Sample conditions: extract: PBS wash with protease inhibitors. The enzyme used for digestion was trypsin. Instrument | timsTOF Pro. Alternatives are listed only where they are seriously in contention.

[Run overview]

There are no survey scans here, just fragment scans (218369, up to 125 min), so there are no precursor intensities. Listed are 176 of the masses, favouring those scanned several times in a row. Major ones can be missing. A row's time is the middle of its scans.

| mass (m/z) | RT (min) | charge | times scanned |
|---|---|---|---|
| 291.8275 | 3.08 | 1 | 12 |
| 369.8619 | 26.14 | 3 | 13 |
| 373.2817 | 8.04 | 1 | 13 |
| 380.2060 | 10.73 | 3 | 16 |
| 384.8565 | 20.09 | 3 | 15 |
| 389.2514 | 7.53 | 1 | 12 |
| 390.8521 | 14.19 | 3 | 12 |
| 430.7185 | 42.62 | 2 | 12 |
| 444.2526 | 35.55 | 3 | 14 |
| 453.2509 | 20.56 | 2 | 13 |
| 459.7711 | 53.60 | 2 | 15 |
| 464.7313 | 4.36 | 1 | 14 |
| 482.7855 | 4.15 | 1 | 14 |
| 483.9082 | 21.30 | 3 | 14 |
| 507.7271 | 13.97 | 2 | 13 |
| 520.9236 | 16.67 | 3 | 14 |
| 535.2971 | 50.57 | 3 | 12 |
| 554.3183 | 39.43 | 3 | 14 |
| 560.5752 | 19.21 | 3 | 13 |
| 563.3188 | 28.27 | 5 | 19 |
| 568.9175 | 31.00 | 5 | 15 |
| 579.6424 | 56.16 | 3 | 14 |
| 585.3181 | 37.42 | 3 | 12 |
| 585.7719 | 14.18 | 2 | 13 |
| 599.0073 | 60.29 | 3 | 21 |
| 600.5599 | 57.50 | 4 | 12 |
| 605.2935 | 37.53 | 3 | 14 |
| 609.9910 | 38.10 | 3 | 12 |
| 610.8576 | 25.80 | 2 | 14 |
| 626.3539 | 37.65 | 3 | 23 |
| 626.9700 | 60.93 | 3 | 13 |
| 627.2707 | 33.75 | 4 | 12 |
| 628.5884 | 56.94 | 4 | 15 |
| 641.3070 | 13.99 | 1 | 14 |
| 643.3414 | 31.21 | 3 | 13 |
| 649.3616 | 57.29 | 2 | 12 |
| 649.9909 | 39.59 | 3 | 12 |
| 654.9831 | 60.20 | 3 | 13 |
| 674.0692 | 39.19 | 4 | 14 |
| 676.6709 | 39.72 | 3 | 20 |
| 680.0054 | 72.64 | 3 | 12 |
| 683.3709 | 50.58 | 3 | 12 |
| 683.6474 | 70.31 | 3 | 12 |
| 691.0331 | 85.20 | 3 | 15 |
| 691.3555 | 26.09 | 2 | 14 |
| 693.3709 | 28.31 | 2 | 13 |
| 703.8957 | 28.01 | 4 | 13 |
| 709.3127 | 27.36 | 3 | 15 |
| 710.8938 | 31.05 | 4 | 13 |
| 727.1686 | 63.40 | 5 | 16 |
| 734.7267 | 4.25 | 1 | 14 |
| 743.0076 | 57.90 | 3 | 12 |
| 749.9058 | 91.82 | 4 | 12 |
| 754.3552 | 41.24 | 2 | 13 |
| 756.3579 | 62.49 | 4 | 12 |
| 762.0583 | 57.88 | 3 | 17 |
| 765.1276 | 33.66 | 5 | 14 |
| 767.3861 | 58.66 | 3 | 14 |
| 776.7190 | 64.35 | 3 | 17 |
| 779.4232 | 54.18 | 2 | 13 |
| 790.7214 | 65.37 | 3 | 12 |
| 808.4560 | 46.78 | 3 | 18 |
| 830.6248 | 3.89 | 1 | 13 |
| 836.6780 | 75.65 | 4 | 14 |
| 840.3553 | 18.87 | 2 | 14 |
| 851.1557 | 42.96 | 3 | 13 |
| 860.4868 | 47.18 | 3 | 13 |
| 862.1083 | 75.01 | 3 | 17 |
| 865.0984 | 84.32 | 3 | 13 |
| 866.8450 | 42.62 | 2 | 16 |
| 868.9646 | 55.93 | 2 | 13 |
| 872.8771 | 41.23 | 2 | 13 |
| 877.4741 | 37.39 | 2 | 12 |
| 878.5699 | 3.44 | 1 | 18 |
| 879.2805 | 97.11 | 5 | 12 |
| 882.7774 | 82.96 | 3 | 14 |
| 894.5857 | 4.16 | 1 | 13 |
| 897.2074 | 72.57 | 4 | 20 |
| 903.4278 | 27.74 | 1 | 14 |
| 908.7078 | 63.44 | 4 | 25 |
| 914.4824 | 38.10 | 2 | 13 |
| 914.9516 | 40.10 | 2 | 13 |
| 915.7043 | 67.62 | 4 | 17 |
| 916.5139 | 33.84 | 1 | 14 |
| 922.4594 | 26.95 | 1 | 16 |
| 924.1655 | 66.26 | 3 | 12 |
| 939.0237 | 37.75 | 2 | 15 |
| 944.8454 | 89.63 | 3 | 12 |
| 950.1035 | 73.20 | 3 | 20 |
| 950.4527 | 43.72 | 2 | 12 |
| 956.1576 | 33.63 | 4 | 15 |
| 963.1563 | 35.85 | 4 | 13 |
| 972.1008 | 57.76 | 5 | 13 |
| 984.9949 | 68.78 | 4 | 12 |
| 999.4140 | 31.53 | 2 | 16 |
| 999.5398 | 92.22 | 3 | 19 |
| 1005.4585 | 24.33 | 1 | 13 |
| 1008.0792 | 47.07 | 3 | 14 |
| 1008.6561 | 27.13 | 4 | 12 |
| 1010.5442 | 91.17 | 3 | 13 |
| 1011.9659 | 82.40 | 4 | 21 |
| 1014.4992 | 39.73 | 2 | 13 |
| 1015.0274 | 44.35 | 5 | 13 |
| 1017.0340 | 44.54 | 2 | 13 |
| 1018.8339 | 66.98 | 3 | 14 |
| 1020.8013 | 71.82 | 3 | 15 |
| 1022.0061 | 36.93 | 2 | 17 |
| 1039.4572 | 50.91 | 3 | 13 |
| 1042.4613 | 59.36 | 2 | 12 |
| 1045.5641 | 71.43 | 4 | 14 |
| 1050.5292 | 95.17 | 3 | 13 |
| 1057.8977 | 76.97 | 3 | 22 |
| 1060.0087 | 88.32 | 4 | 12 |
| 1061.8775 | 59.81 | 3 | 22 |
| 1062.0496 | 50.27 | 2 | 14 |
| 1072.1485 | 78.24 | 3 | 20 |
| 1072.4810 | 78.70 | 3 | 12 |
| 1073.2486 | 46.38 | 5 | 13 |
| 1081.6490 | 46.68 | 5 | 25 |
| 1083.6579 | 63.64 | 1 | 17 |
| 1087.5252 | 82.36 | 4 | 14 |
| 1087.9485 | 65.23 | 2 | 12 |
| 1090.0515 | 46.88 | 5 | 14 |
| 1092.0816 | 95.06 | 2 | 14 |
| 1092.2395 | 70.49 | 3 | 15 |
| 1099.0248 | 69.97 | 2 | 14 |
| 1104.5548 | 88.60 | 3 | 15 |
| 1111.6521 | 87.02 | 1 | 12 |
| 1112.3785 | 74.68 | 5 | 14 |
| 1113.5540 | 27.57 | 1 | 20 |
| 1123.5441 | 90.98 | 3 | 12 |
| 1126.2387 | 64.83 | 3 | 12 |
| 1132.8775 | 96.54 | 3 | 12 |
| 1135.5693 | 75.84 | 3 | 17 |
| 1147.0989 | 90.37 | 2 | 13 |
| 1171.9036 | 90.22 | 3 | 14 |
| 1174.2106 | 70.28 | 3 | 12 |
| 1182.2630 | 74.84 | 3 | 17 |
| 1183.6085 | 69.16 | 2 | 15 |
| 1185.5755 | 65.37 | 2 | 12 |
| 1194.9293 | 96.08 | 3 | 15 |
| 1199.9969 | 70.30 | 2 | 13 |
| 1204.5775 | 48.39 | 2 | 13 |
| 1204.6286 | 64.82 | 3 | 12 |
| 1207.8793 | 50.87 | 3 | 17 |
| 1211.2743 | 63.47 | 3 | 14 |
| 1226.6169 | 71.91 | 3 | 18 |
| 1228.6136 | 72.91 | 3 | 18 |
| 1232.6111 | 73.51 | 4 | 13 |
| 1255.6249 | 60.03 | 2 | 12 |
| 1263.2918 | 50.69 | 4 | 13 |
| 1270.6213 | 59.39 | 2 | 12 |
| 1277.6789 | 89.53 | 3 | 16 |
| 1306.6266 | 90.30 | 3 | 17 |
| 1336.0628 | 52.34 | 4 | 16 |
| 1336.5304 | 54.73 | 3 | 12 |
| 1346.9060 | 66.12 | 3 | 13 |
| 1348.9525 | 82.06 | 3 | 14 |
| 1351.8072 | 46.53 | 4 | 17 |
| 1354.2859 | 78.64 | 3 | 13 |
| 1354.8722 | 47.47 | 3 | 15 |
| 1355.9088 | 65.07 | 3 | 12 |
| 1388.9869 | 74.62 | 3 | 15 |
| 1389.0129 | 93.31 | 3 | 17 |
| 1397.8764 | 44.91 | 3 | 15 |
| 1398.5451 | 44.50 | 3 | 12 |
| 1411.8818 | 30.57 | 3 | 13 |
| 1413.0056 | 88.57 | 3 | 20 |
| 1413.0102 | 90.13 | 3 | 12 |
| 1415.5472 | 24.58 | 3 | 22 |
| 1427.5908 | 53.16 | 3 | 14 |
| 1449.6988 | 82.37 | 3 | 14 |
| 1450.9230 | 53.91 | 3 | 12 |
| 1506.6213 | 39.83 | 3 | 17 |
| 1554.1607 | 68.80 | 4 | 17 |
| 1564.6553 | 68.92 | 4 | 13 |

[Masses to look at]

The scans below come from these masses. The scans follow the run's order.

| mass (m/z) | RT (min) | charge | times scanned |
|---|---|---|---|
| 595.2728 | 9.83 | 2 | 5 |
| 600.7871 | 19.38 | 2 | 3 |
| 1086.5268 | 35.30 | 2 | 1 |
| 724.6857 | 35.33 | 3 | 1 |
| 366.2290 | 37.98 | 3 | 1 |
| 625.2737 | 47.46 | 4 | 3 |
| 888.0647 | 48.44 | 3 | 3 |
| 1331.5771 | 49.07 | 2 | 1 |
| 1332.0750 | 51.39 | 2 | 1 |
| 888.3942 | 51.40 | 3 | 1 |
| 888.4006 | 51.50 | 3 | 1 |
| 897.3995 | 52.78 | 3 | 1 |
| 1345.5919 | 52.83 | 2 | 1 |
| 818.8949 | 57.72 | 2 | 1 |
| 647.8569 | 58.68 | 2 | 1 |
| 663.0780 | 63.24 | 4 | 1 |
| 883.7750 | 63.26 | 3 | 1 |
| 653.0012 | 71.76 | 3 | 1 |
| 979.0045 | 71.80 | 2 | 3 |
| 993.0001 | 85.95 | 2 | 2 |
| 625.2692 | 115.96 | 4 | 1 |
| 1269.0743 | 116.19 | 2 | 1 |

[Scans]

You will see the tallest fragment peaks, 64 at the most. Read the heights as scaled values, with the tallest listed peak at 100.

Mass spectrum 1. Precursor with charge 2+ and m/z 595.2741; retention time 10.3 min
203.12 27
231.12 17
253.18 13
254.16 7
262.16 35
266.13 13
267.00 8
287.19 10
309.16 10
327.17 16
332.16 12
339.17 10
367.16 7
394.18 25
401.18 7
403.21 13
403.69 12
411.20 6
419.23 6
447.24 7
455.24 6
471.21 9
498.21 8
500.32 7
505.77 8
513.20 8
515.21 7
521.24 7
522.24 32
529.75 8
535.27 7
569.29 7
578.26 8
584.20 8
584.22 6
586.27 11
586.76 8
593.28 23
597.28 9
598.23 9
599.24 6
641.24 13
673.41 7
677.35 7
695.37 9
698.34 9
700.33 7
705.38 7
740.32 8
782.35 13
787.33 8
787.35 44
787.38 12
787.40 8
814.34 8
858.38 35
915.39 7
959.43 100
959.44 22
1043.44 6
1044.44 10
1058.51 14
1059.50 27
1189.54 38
Top candidate: MVTAGHAC[Carbamidomethyl]SQK
Estimated confidence: confident, 99%
Labelled peaks:
mz,ion
203.12,a2+
231.12,b2+
266.13,internal AGH
332.16,b3+
394.18,y7++
471.21,y9-H2O++
521.24,y10-NH3++
522.24,y4+
529.75,y10++
586.27,precursor-H2O++
586.76,precursor-NH3++
593.28,y5+
597.28,b6+
787.35,y7+
858.38,y8+
915.39,b9+
959.43,y9+
1043.44,b10+
1058.51,y10+
1189.54,precursor+

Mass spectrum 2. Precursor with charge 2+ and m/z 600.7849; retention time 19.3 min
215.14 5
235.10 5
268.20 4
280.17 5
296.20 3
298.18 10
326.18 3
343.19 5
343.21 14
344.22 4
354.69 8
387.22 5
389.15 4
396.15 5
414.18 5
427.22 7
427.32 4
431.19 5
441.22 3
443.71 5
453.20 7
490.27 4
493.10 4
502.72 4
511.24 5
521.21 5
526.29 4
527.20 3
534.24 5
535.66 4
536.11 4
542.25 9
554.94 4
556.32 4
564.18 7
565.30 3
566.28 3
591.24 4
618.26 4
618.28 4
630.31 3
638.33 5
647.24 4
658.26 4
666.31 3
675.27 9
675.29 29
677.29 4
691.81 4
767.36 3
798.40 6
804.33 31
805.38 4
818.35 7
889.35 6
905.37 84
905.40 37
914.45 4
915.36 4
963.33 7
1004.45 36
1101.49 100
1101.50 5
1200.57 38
Top candidate: VPVTEGC[Carbamidomethyl]DPAR
Estimated confidence: confident, 99%
Labelled peaks:
mz,ion
268.20,a3+
296.20,b3+
298.18,internal PVT
326.18,y3-NH3+
343.21,y3+
453.20,y8++
502.72,y9++
526.29,b5+
542.25,y10-H2O++
565.30,b6-H2O+
618.26,y5+
658.26,y6-NH3+
675.29,y6+
804.33,y7+
905.37,y8+
1004.45,y9+
1101.50,y10+
1200.57,precursor+

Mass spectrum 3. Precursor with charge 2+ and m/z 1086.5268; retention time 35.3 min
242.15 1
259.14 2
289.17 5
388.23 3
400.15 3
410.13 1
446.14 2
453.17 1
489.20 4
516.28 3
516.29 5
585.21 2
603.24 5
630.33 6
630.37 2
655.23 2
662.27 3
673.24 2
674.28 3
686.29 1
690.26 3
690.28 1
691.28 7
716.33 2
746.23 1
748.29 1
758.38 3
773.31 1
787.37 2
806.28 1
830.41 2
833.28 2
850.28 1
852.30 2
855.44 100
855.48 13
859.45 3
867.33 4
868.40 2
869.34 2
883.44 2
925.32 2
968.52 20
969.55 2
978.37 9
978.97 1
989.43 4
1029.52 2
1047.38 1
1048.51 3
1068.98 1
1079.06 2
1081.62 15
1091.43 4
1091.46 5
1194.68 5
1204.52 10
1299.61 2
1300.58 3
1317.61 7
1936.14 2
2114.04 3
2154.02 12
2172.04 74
Top candidate: NTSDANSC[Carbamidomethyl]QIIIPQNQVNR
Estimated confidence: confident, 99%
Labelled peaks:
mz,ion
242.15,internal QI
289.17,y2+
388.23,y3+
400.15,b4-H2O+
489.20,b5+
516.29,y4+
603.24,b6+
630.33,y5+
662.27,a7+
673.24,b7-NH3+
690.26,b7+
758.38,y6+
833.28,b8-NH3+
855.44,y7+
968.52,y8+
978.37,b9+
978.97,y17++
1029.52,y18++
1081.62,y9+
1091.43,b10+
1194.68,y10+
1204.52,b11+
1299.61,b12-H2O+
1300.58,b12-NH3+
1317.61,b12+
2172.04,precursor+

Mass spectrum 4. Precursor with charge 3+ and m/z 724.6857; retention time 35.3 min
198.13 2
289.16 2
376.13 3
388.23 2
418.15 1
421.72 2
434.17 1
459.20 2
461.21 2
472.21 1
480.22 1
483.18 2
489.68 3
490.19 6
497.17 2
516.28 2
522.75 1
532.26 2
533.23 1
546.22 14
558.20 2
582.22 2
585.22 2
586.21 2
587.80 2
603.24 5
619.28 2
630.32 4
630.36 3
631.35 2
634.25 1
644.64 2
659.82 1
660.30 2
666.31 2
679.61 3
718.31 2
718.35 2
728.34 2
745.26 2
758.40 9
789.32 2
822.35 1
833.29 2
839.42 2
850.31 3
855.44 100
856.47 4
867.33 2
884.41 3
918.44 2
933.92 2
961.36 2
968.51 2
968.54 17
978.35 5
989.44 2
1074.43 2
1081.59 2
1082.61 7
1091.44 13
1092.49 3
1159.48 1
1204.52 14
Same neutral mass as scan 3, in a different charge state and at about the same time. The peaks in common include that scan's b11+, y2+, y3+, y4+, y5+, y6+, y7+ and y8+.
Top candidate: NTSDANSC[Carbamidomethyl]QIIIPQNQVNR
Estimated confidence: confident, 99%
Labelled peaks:
mz,ion
289.16,y2+
376.13,internal SC[Carbamidomethyl]Q
388.23,y3+
418.15,b4+
516.28,y4+
585.22,b6-H2O+
586.21,b6-NH3+
603.24,b6+
630.32,y5+
758.40,y6+
850.31,b8+
855.44,y7+
968.54,y8+
978.35,b9+
1074.43,b10-NH3+
1081.59,y9+
1091.44,b10+
1204.52,b11+

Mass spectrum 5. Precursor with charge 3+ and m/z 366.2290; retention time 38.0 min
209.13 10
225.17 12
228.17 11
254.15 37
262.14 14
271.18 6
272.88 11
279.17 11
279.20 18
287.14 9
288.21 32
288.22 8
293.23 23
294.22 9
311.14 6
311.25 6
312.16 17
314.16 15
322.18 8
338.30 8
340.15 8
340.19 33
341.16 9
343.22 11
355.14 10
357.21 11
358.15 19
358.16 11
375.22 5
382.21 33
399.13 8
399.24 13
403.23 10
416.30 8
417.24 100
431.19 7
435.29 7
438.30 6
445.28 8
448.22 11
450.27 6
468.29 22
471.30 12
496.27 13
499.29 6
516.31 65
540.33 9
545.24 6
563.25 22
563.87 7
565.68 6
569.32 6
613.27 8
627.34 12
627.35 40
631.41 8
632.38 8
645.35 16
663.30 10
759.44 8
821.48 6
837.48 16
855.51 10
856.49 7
Top candidate: no confident match

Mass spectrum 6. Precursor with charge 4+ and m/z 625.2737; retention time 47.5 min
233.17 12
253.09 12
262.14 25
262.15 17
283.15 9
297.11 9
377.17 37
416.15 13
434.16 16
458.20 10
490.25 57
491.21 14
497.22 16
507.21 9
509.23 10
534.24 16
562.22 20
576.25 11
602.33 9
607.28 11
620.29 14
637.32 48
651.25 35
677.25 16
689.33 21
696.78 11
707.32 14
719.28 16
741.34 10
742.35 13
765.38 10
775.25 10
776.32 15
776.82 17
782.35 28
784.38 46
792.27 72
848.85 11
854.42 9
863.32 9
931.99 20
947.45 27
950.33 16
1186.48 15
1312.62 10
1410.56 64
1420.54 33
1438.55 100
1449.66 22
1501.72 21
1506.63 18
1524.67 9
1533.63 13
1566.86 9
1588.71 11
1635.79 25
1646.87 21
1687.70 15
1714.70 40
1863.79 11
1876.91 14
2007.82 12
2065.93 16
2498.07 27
Top candidate: M[Oxidation]HHEHDASSHDHIYFFLDDK with an M+1 precursor
Estimated confidence: possible, 50%
Other possibilities: MHHEH[Oxidation]DASSHDHIYFFLDDK with an M+1 precursor, unlikely, 15%; MH[Oxidation]HEHDASSHDHIYFFLDDK with an M+1 precursor, unlikely, 15%; MHH[Oxidation]EHDASSHDHIYFFLDDK with an M+1 precursor, unlikely, 15%
Labelled peaks (best match):
mz,ion
262.14,y2+
377.17,y3+
434.16,b11+++
490.25,y4+
491.21,internal FLDD
620.29,y5-NH3+
637.32,y5+
719.28,b12++
784.38,y6+
947.45,y7+
1312.62,y10+
1449.66,y11+
2007.82,b16+

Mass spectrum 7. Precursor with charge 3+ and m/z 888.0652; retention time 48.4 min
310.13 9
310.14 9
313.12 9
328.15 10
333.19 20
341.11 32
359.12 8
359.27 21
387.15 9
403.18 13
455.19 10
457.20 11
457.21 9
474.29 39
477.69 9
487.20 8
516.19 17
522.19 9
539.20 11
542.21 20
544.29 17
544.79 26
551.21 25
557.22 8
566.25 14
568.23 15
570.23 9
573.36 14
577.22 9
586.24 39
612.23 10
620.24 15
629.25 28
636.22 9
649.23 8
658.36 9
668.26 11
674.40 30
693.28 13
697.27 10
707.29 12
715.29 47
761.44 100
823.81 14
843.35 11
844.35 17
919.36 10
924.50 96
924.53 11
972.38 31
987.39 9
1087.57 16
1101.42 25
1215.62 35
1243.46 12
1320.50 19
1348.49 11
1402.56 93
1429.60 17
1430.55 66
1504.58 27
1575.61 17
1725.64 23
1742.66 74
Top candidate: NSGPTEEQEEC[Carbamidomethyl]SVGAYYSTVDVIK
Estimated confidence: confident, 99%
Labelled peaks:
mz,ion
310.14,internal PTE-H2O
328.15,internal PTE
359.27,y3+
387.15,internal EEQ
403.18,internal STVD
455.19,internal GAYY
457.20,b5+
474.29,y4+
516.19,internal EEQE
544.29,y9++
568.23,b6-H2O+
573.36,y5+
586.24,b6+
674.40,y6+
697.27,b7-H2O+
715.29,b7+
761.44,y7+
843.35,b8+
924.50,y8+
972.38,b9+
1087.57,y9+
1101.42,b10+
1215.62,y11+
1243.46,b11-H2O+
1348.49,b12+
1430.55,b13-NH3+
1504.58,b14+
1575.61,b15+

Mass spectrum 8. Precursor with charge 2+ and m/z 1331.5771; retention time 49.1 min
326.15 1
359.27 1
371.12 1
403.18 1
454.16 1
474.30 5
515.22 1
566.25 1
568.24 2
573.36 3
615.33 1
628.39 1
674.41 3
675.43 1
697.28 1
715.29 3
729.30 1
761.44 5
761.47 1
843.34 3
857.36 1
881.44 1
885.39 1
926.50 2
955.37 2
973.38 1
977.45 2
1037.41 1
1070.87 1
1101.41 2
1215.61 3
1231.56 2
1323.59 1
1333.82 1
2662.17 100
Same neutral mass as scan 7, in a different charge state. The peaks in common include scan 7's b8+, b10+, y3+, y4+, y5+, y6+, y7+ and y11+.
Top candidate: NSGPTEEQEEC[Carbamidomethyl]SVGAYYSTVDVIK
Estimated confidence: probable, 90%
Labelled peaks:
mz,ion
359.27,y3+
403.18,internal STVD
474.30,y4+
568.24,b6-H2O+
573.36,y5+
674.41,y6+
697.28,b7-H2O+
715.29,b7+
761.44,y7+
843.34,b8+
955.37,b9-NH3+
1101.41,b10+
1215.61,y11+
2662.17,precursor+

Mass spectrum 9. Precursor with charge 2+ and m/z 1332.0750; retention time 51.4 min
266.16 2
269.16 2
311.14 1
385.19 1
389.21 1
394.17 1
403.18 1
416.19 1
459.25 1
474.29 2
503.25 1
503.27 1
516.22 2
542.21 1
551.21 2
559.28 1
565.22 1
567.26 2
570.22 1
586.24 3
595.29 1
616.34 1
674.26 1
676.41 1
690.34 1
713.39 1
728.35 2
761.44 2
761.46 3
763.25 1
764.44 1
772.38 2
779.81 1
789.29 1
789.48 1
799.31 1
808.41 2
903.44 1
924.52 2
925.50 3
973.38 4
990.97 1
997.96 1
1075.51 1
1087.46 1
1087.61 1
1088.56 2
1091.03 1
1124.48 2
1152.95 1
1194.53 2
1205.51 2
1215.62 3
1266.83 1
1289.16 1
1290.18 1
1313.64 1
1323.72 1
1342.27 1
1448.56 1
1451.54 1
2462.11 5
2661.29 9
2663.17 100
Compared with scan 7, the neutral mass is about 0.96 Da heavier. The peaks in common include scan 7's b6+, y4+, y7+, y8+ and y11+.
Top candidate: NSGPTEEQ[Deamidated]EEC[Carbamidomethyl]SVGAYYSTVDVIK
Estimated confidence: likely, 80%
Labelled peaks:
mz,ion
474.29,y4+
586.24,b6+
761.44,y7+
772.38,y14-H2O++
924.52,y8+
973.38,b9+
1194.53,y21-NH3++
1215.62,y11+
1448.56,b13+
2462.11,y22+
2663.17,precursor+

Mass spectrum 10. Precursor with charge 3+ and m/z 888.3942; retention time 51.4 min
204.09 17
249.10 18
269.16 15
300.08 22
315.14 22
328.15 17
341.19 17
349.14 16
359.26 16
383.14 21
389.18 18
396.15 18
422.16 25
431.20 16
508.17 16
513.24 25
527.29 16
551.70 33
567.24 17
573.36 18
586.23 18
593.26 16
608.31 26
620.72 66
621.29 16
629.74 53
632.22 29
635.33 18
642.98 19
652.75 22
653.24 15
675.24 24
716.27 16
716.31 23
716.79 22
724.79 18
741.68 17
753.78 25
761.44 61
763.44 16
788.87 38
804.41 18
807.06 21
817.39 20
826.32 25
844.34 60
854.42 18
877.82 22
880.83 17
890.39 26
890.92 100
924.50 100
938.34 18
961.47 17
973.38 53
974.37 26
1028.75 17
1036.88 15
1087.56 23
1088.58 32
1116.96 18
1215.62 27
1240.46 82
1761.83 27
Against scan 7, the neutral mass is about 0.99 Da heavier. Shared peaks include that scan's y3+, y5+, y7+, y8+, y9+ and y11+. Shifted by that mass: scan 7's b7+ to 716.27, b8+ to 844.34, b9+ to 973.38.
Top candidate: N[Deamidated]SGPTEEQEEC[Carbamidomethyl]SVGAYYSTVDVIK
Estimated confidence: probable, 85%
Labelled peaks:
mz,ion
328.15,internal PTE
359.26,y3+
573.36,y5+
608.31,y11++
716.27,b7+
761.44,y7+
826.32,b8-H2O+
844.34,b8+
924.50,y8+
973.38,b9+
1087.56,y9+
1215.62,y11+

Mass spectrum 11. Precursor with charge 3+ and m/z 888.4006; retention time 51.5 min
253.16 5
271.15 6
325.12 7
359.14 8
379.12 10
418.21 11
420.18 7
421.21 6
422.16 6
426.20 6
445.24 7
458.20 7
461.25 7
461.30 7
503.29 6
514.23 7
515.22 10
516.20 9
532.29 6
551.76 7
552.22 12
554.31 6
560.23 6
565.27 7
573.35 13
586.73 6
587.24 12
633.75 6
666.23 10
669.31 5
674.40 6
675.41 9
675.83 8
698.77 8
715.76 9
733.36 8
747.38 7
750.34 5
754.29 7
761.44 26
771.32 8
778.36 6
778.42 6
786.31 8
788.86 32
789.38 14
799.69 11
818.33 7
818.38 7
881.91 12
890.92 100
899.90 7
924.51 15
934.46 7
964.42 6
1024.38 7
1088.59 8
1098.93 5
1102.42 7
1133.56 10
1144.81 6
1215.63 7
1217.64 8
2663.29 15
Same precursor as scan 10 and at about the same time. Shared peaks include scan 10's y5+, y7+, y8+ and y11+.
Top candidate: N[Deamidated]SGPTEEQEEC[Carbamidomethyl]SVGAYYSTVDVIK
Estimated confidence: likely, 80%
Labelled peaks:
mz,ion
458.20,b5+
573.35,y5+
587.24,b6+
674.40,y6+
761.44,y7+
924.51,y8+
1102.42,b10+
1215.63,y11+

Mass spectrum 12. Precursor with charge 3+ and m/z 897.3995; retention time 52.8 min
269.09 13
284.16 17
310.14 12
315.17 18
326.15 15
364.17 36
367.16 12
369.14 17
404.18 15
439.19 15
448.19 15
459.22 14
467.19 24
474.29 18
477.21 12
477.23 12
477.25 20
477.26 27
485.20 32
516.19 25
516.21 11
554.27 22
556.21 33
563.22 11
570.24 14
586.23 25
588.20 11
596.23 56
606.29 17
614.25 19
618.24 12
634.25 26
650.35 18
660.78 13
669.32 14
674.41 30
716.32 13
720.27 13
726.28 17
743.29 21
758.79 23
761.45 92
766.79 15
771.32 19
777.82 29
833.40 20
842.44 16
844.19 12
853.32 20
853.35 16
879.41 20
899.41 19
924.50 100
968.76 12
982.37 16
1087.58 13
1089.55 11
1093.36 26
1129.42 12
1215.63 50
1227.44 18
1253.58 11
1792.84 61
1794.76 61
Top candidate: [Formyl]-NSGPTEEQEEC[Carbamidomethyl]SVGAYYSTVDVIK
Estimated confidence: unlikely, 35%
Labelled peaks:
mz,ion
269.09,b3-H2O+
467.19,b5-H2O+
474.29,y4+
485.20,b5+
516.19,internal EEQE
596.23,b6-H2O+
614.25,b6+
674.41,y6+
743.29,b7+
761.45,y7+
853.32,b8-H2O+
924.50,y8+
982.37,b9-H2O+
1087.58,y9+
1129.42,b10+
1215.63,y11+

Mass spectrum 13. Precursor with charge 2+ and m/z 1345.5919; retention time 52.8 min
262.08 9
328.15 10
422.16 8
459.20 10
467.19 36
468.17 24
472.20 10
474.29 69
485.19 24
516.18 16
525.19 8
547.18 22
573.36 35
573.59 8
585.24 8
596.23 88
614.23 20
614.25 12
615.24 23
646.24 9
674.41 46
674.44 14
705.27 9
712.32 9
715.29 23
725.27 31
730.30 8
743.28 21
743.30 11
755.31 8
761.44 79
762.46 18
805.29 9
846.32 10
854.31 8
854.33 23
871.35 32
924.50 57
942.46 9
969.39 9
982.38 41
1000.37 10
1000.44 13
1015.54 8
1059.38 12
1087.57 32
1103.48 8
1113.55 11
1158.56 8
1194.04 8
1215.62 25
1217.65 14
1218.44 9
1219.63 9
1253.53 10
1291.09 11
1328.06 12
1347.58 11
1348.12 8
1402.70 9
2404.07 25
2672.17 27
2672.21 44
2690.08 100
Against scan 7, this peptide measures about 28.00 Da heavier. Recurring here: scan 7's y4+, y5+, y6+, y7+, y8+, y9+ and y11+. Moved by the same mass: that scan's b5+ to 485.19, b6+ to 614.25, b7+ to 743.28, b8+ to 871.35, b9+ to 1000.37.
Top candidate: [Formyl]-NSGPTEEQEEC[Carbamidomethyl]SVGAYYSTVDVIK
Estimated confidence: likely, 80%
Other possibilities: NS[Formyl]GPTEEQEEC[Carbamidomethyl]SVGAYYSTVDVIK, unlikely, 5%
Labelled peaks (best match):
mz,ion
328.15,internal PTE
467.19,b5-H2O+
468.17,b5-NH3+
474.29,y4+
485.19,b5+
547.18,internal QEEC[Carbamidomethyl]
573.36,y5+
596.23,b6-H2O+
614.25,b6+
674.41,y6+
715.29,a7+
725.27,b7-H2O+
743.28,b7+
761.44,y7+
854.31,b8-NH3+
871.35,b8+
924.50,y8+
982.38,b9-H2O+
1000.37,b9+
1087.57,y9+
1103.48,y19++
1194.04,y21-NH3++
1215.62,y11+
2404.07,y21+

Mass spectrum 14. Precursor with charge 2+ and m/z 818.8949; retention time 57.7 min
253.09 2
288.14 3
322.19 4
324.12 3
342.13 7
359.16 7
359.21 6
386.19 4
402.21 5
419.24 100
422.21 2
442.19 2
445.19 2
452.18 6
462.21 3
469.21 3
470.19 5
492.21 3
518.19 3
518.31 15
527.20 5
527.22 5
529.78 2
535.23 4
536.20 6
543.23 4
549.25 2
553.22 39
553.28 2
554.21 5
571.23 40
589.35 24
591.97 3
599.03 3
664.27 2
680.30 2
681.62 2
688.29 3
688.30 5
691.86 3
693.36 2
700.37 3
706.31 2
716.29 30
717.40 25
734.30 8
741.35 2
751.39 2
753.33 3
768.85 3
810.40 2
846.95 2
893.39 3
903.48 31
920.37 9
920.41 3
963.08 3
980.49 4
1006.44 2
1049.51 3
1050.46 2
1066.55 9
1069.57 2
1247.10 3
Top candidate: [Gln->pyro-Glu]-QTEQTYWQAVPFR
Estimated confidence: confident, 99%
Labelled peaks:
mz,ion
322.19,y2+
324.12,b3-H2O+
342.13,b3+
359.16,internal TEQ
402.21,y3-NH3+
419.24,y3+
442.19,a4+
452.18,b4-H2O+
470.19,b4+
518.31,y4+
549.25,internal YWQA
553.22,b5-H2O+
554.21,b5-NH3+
571.23,b5+
589.35,y5+
700.37,y6-NH3+
716.29,b6-H2O+
717.40,y6+
734.30,b6+
903.48,y7+
1049.51,y8-NH3+
1066.55,y8+

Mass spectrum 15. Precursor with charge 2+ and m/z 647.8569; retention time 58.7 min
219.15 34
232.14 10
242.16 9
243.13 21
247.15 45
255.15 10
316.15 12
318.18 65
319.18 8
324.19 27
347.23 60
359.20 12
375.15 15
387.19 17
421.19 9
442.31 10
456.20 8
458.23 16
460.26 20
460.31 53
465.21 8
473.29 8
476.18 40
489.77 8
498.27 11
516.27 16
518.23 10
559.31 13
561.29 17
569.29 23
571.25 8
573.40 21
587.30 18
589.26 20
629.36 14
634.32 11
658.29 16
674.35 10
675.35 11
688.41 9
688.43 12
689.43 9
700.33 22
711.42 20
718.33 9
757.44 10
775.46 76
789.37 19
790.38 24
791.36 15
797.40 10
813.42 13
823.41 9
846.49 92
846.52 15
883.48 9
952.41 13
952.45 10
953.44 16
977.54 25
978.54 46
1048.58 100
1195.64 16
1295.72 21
Top candidate: not identified

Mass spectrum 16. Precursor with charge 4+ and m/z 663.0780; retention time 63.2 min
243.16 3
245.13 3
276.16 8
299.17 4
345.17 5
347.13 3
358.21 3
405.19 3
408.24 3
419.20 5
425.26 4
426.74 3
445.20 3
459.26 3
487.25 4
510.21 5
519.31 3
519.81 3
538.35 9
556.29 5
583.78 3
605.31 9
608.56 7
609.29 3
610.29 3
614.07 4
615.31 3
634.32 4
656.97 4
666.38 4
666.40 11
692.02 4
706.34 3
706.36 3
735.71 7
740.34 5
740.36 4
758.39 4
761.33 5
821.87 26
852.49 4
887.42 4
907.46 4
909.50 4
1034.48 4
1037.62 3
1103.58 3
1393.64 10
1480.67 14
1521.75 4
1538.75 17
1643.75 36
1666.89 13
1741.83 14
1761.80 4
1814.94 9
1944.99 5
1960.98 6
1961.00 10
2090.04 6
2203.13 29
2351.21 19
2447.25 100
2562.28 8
Top candidate: no confident match

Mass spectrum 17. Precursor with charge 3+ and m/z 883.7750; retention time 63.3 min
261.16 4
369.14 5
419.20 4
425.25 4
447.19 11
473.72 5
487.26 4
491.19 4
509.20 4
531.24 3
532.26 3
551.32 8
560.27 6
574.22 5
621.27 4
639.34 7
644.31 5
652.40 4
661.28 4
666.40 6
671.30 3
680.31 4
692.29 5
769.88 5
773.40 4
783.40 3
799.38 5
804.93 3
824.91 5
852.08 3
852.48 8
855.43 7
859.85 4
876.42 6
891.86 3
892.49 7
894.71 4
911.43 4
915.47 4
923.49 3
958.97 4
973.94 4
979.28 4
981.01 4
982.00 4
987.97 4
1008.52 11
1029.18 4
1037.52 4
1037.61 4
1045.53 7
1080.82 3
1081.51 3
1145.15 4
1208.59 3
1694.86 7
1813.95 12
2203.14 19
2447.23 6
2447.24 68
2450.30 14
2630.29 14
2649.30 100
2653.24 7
Top candidate: not identified

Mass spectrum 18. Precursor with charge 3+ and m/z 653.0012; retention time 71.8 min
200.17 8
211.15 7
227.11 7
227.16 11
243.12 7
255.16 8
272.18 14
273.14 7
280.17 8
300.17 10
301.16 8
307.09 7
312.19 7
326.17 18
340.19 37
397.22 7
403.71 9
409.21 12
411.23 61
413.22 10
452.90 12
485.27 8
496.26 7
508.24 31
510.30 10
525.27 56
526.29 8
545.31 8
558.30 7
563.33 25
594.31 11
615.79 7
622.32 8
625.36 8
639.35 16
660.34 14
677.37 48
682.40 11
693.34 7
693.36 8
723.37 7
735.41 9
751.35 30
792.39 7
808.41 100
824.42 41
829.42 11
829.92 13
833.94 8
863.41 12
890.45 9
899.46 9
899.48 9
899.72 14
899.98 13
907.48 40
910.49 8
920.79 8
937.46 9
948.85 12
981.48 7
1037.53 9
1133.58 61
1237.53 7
Top candidate: WLPLEANPEVMNQFLR
Estimated confidence: confident, 99%
Labelled peaks:
mz,ion
272.18,a2+
300.17,b2+
326.17,internal PEV
397.22,b3+
510.30,b4+
525.27,internal PLEAN
563.33,y4+
615.79,y10-NH3++
622.32,internal PLEANP
639.35,b5+
660.34,y5-NH3+
677.37,y5+
808.41,y6+
824.42,b7+
829.42,y14++
829.92,y14++ isotope
890.45,y7-NH3+
907.48,y7+
1133.58,y9+

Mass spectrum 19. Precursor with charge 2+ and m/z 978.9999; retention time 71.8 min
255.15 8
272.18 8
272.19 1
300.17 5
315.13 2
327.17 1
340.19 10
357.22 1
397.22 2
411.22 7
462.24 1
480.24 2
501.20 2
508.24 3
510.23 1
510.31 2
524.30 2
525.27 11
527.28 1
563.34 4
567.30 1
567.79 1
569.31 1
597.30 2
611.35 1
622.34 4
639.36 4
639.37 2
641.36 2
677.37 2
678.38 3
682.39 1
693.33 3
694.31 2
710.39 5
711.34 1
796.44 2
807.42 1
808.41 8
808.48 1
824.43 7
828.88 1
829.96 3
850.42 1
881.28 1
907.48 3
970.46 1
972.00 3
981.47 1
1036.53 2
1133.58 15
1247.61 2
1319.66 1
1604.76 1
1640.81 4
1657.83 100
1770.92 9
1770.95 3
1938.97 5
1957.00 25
Same neutral mass as scan 18, in a different charge state and at about the same time. Recurring here: that scan's b4+, b5+, b7+, y4+, y5+, y6+, y7+ and y9+.
Top candidate: WLPLEANPEVMNQFLR
Estimated confidence: confident, 99%
Labelled peaks:
mz,ion
272.18,a2+
300.17,b2+
340.19,internal PLE
397.22,b3+
411.22,internal PLEA
510.31,b4+
525.27,internal PLEAN
563.34,y4+
567.30,y9++
611.35,a5+
639.36,b5+
677.37,y5+
710.39,b6+
796.44,a7+
807.42,b7-NH3+
808.41,y6+
824.43,b7+
907.48,y7+
1036.53,y8+
1133.58,y9+
1247.61,y10+
1640.81,y14-NH3+
1657.83,y14+
1770.92,y15+
1957.00,precursor+

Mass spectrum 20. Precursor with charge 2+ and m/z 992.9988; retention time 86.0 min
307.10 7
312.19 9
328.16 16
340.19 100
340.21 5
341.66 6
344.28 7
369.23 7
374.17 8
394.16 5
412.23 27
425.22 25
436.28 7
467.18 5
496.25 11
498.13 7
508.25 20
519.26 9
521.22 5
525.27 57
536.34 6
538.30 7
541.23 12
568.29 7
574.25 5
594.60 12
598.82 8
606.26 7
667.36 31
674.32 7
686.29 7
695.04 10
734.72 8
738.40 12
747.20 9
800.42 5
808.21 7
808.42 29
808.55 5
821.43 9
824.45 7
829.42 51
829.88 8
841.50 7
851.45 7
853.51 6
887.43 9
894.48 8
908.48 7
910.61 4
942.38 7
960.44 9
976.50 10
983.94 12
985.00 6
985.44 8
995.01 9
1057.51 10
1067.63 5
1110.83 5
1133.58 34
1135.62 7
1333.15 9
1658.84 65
Top candidate: [Formyl]-WLPLEANPEVMNQFLR
Estimated confidence: possible, 40%
Labelled peaks:
mz,ion
328.16,b2+
340.19,internal PLE
425.22,b3+
521.22,internal MNQF
525.27,internal PLEAN
538.30,b4+
667.36,b5+
808.42,y6+
829.42,y14++
1133.58,y9+

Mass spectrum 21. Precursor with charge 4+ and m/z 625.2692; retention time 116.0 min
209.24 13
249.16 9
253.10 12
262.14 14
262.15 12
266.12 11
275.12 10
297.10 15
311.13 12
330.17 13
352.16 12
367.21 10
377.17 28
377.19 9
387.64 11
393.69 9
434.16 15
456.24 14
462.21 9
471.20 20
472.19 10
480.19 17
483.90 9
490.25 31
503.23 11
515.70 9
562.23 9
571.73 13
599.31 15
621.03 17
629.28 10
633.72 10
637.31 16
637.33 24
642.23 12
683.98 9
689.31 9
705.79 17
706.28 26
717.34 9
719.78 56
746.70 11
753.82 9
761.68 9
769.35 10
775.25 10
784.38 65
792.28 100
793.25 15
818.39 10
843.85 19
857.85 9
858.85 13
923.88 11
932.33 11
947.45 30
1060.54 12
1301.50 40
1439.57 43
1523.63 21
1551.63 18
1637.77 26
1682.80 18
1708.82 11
Top candidate: M[Oxidation]HHEHDASSHDHIYFFLDDK with an M+1 precursor
Estimated confidence: possible, 40%
Other possibilities: MHHEHDASSH[Oxidation]DHIYFFLDDK with an M+1 precursor, unlikely, 10%; MH[Oxidation]HEHDASSHDHIYFFLDDK with an M+1 precursor, unlikely, 10%; MHH[Oxidation]EHDASSHDHIYFFLDDK with an M+1 precursor, unlikely, 10%
Labelled peaks (best match):
mz,ion
262.14,y2+
434.16,b11+++
483.90,y11+++
490.25,y4+
515.70,b9-H2O++
599.31,y9++
637.33,y5+
784.38,y6+
947.45,y7+
1060.54,y8+

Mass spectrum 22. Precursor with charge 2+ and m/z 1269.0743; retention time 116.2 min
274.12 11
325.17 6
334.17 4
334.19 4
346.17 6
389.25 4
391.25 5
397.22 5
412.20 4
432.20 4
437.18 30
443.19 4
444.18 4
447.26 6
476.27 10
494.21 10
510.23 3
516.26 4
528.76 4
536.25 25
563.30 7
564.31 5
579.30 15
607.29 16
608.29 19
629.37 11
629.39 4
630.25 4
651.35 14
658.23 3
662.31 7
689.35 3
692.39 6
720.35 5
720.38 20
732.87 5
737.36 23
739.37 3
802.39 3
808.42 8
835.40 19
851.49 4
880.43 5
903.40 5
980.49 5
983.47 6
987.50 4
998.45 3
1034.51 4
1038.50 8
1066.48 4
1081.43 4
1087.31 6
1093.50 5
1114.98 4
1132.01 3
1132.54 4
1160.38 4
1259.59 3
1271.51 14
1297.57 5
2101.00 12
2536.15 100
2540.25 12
Top candidate: LC[Carbamidomethyl]YVALDFEQEMGTAASSSSLEK with an M+1 precursor
Estimated confidence: possible, 45%
Other possibilities: LC[Carbamidomethyl]YVALDFEQ[Deamidated]EMGTAASSSSLEK, unlikely, 10%
Labelled peaks (best match):
mz,ion
274.12,b2+
389.25,y3+
437.18,b3+
476.27,y4+
536.25,b4+
563.30,y5+
579.30,a5+
607.29,b5+
720.35,y7-NH3+
720.38,b6+
737.36,y7+
808.42,y8+
835.40,b7+
980.49,y10+
1093.50,b9-H2O+
1132.01,y21++
1259.59,precursor-H2O++
1297.57,y13+
2536.15,precursor+

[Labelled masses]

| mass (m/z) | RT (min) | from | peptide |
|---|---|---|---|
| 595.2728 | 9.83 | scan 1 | MVTAGHAC[Carbamidomethyl]SQK |
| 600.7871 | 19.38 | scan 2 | VPVTEGC[Carbamidomethyl]DPAR |
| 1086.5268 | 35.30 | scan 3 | NTSDANSC[Carbamidomethyl]QIIIPQNQVNR |
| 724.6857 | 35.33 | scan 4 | NTSDANSC[Carbamidomethyl]QIIIPQNQVNR |
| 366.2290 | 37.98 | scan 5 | unknown |
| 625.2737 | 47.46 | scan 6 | M[Oxidation]HHEHDASSHDHIYFFLDDK with an M+1 precursor (site uncertain) |
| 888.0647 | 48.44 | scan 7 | NSGPTEEQEEC[Carbamidomethyl]SVGAYYSTVDVIK |
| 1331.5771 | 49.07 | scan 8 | NSGPTEEQEEC[Carbamidomethyl]SVGAYYSTVDVIK |
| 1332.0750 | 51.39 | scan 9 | NSGPTEEQ[Deamidated]EEC[Carbamidomethyl]SVGAYYSTVDVIK (uncertain) |
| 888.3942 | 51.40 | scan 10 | N[Deamidated]SGPTEEQEEC[Carbamidomethyl]SVGAYYSTVDVIK |
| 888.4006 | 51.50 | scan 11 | N[Deamidated]SGPTEEQEEC[Carbamidomethyl]SVGAYYSTVDVIK (uncertain) |
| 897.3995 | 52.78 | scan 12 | [Formyl]-NSGPTEEQEEC[Carbamidomethyl]SVGAYYSTVDVIK (only a guess) |
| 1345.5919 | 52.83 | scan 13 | [Formyl]-NSGPTEEQEEC[Carbamidomethyl]SVGAYYSTVDVIK (site uncertain) |
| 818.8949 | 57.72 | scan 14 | [Gln->pyro-Glu]-QTEQTYWQAVPFR |
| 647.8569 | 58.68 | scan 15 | unknown |
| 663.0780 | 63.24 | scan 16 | unknown |
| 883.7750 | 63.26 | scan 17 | unknown |
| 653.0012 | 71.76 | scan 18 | WLPLEANPEVMNQFLR |
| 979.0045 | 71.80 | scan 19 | WLPLEANPEVMNQFLR |
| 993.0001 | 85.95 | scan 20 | [Formyl]-WLPLEANPEVMNQFLR (only a guess) |
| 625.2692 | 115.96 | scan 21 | M[Oxidation]HHEHDASSHDHIYFFLDDK with an M+1 precursor (only a guess) |
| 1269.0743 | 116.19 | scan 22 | LC[Carbamidomethyl]YVALDFEQEMGTAASSSSLEK with an M+1 precursor (only a guess) |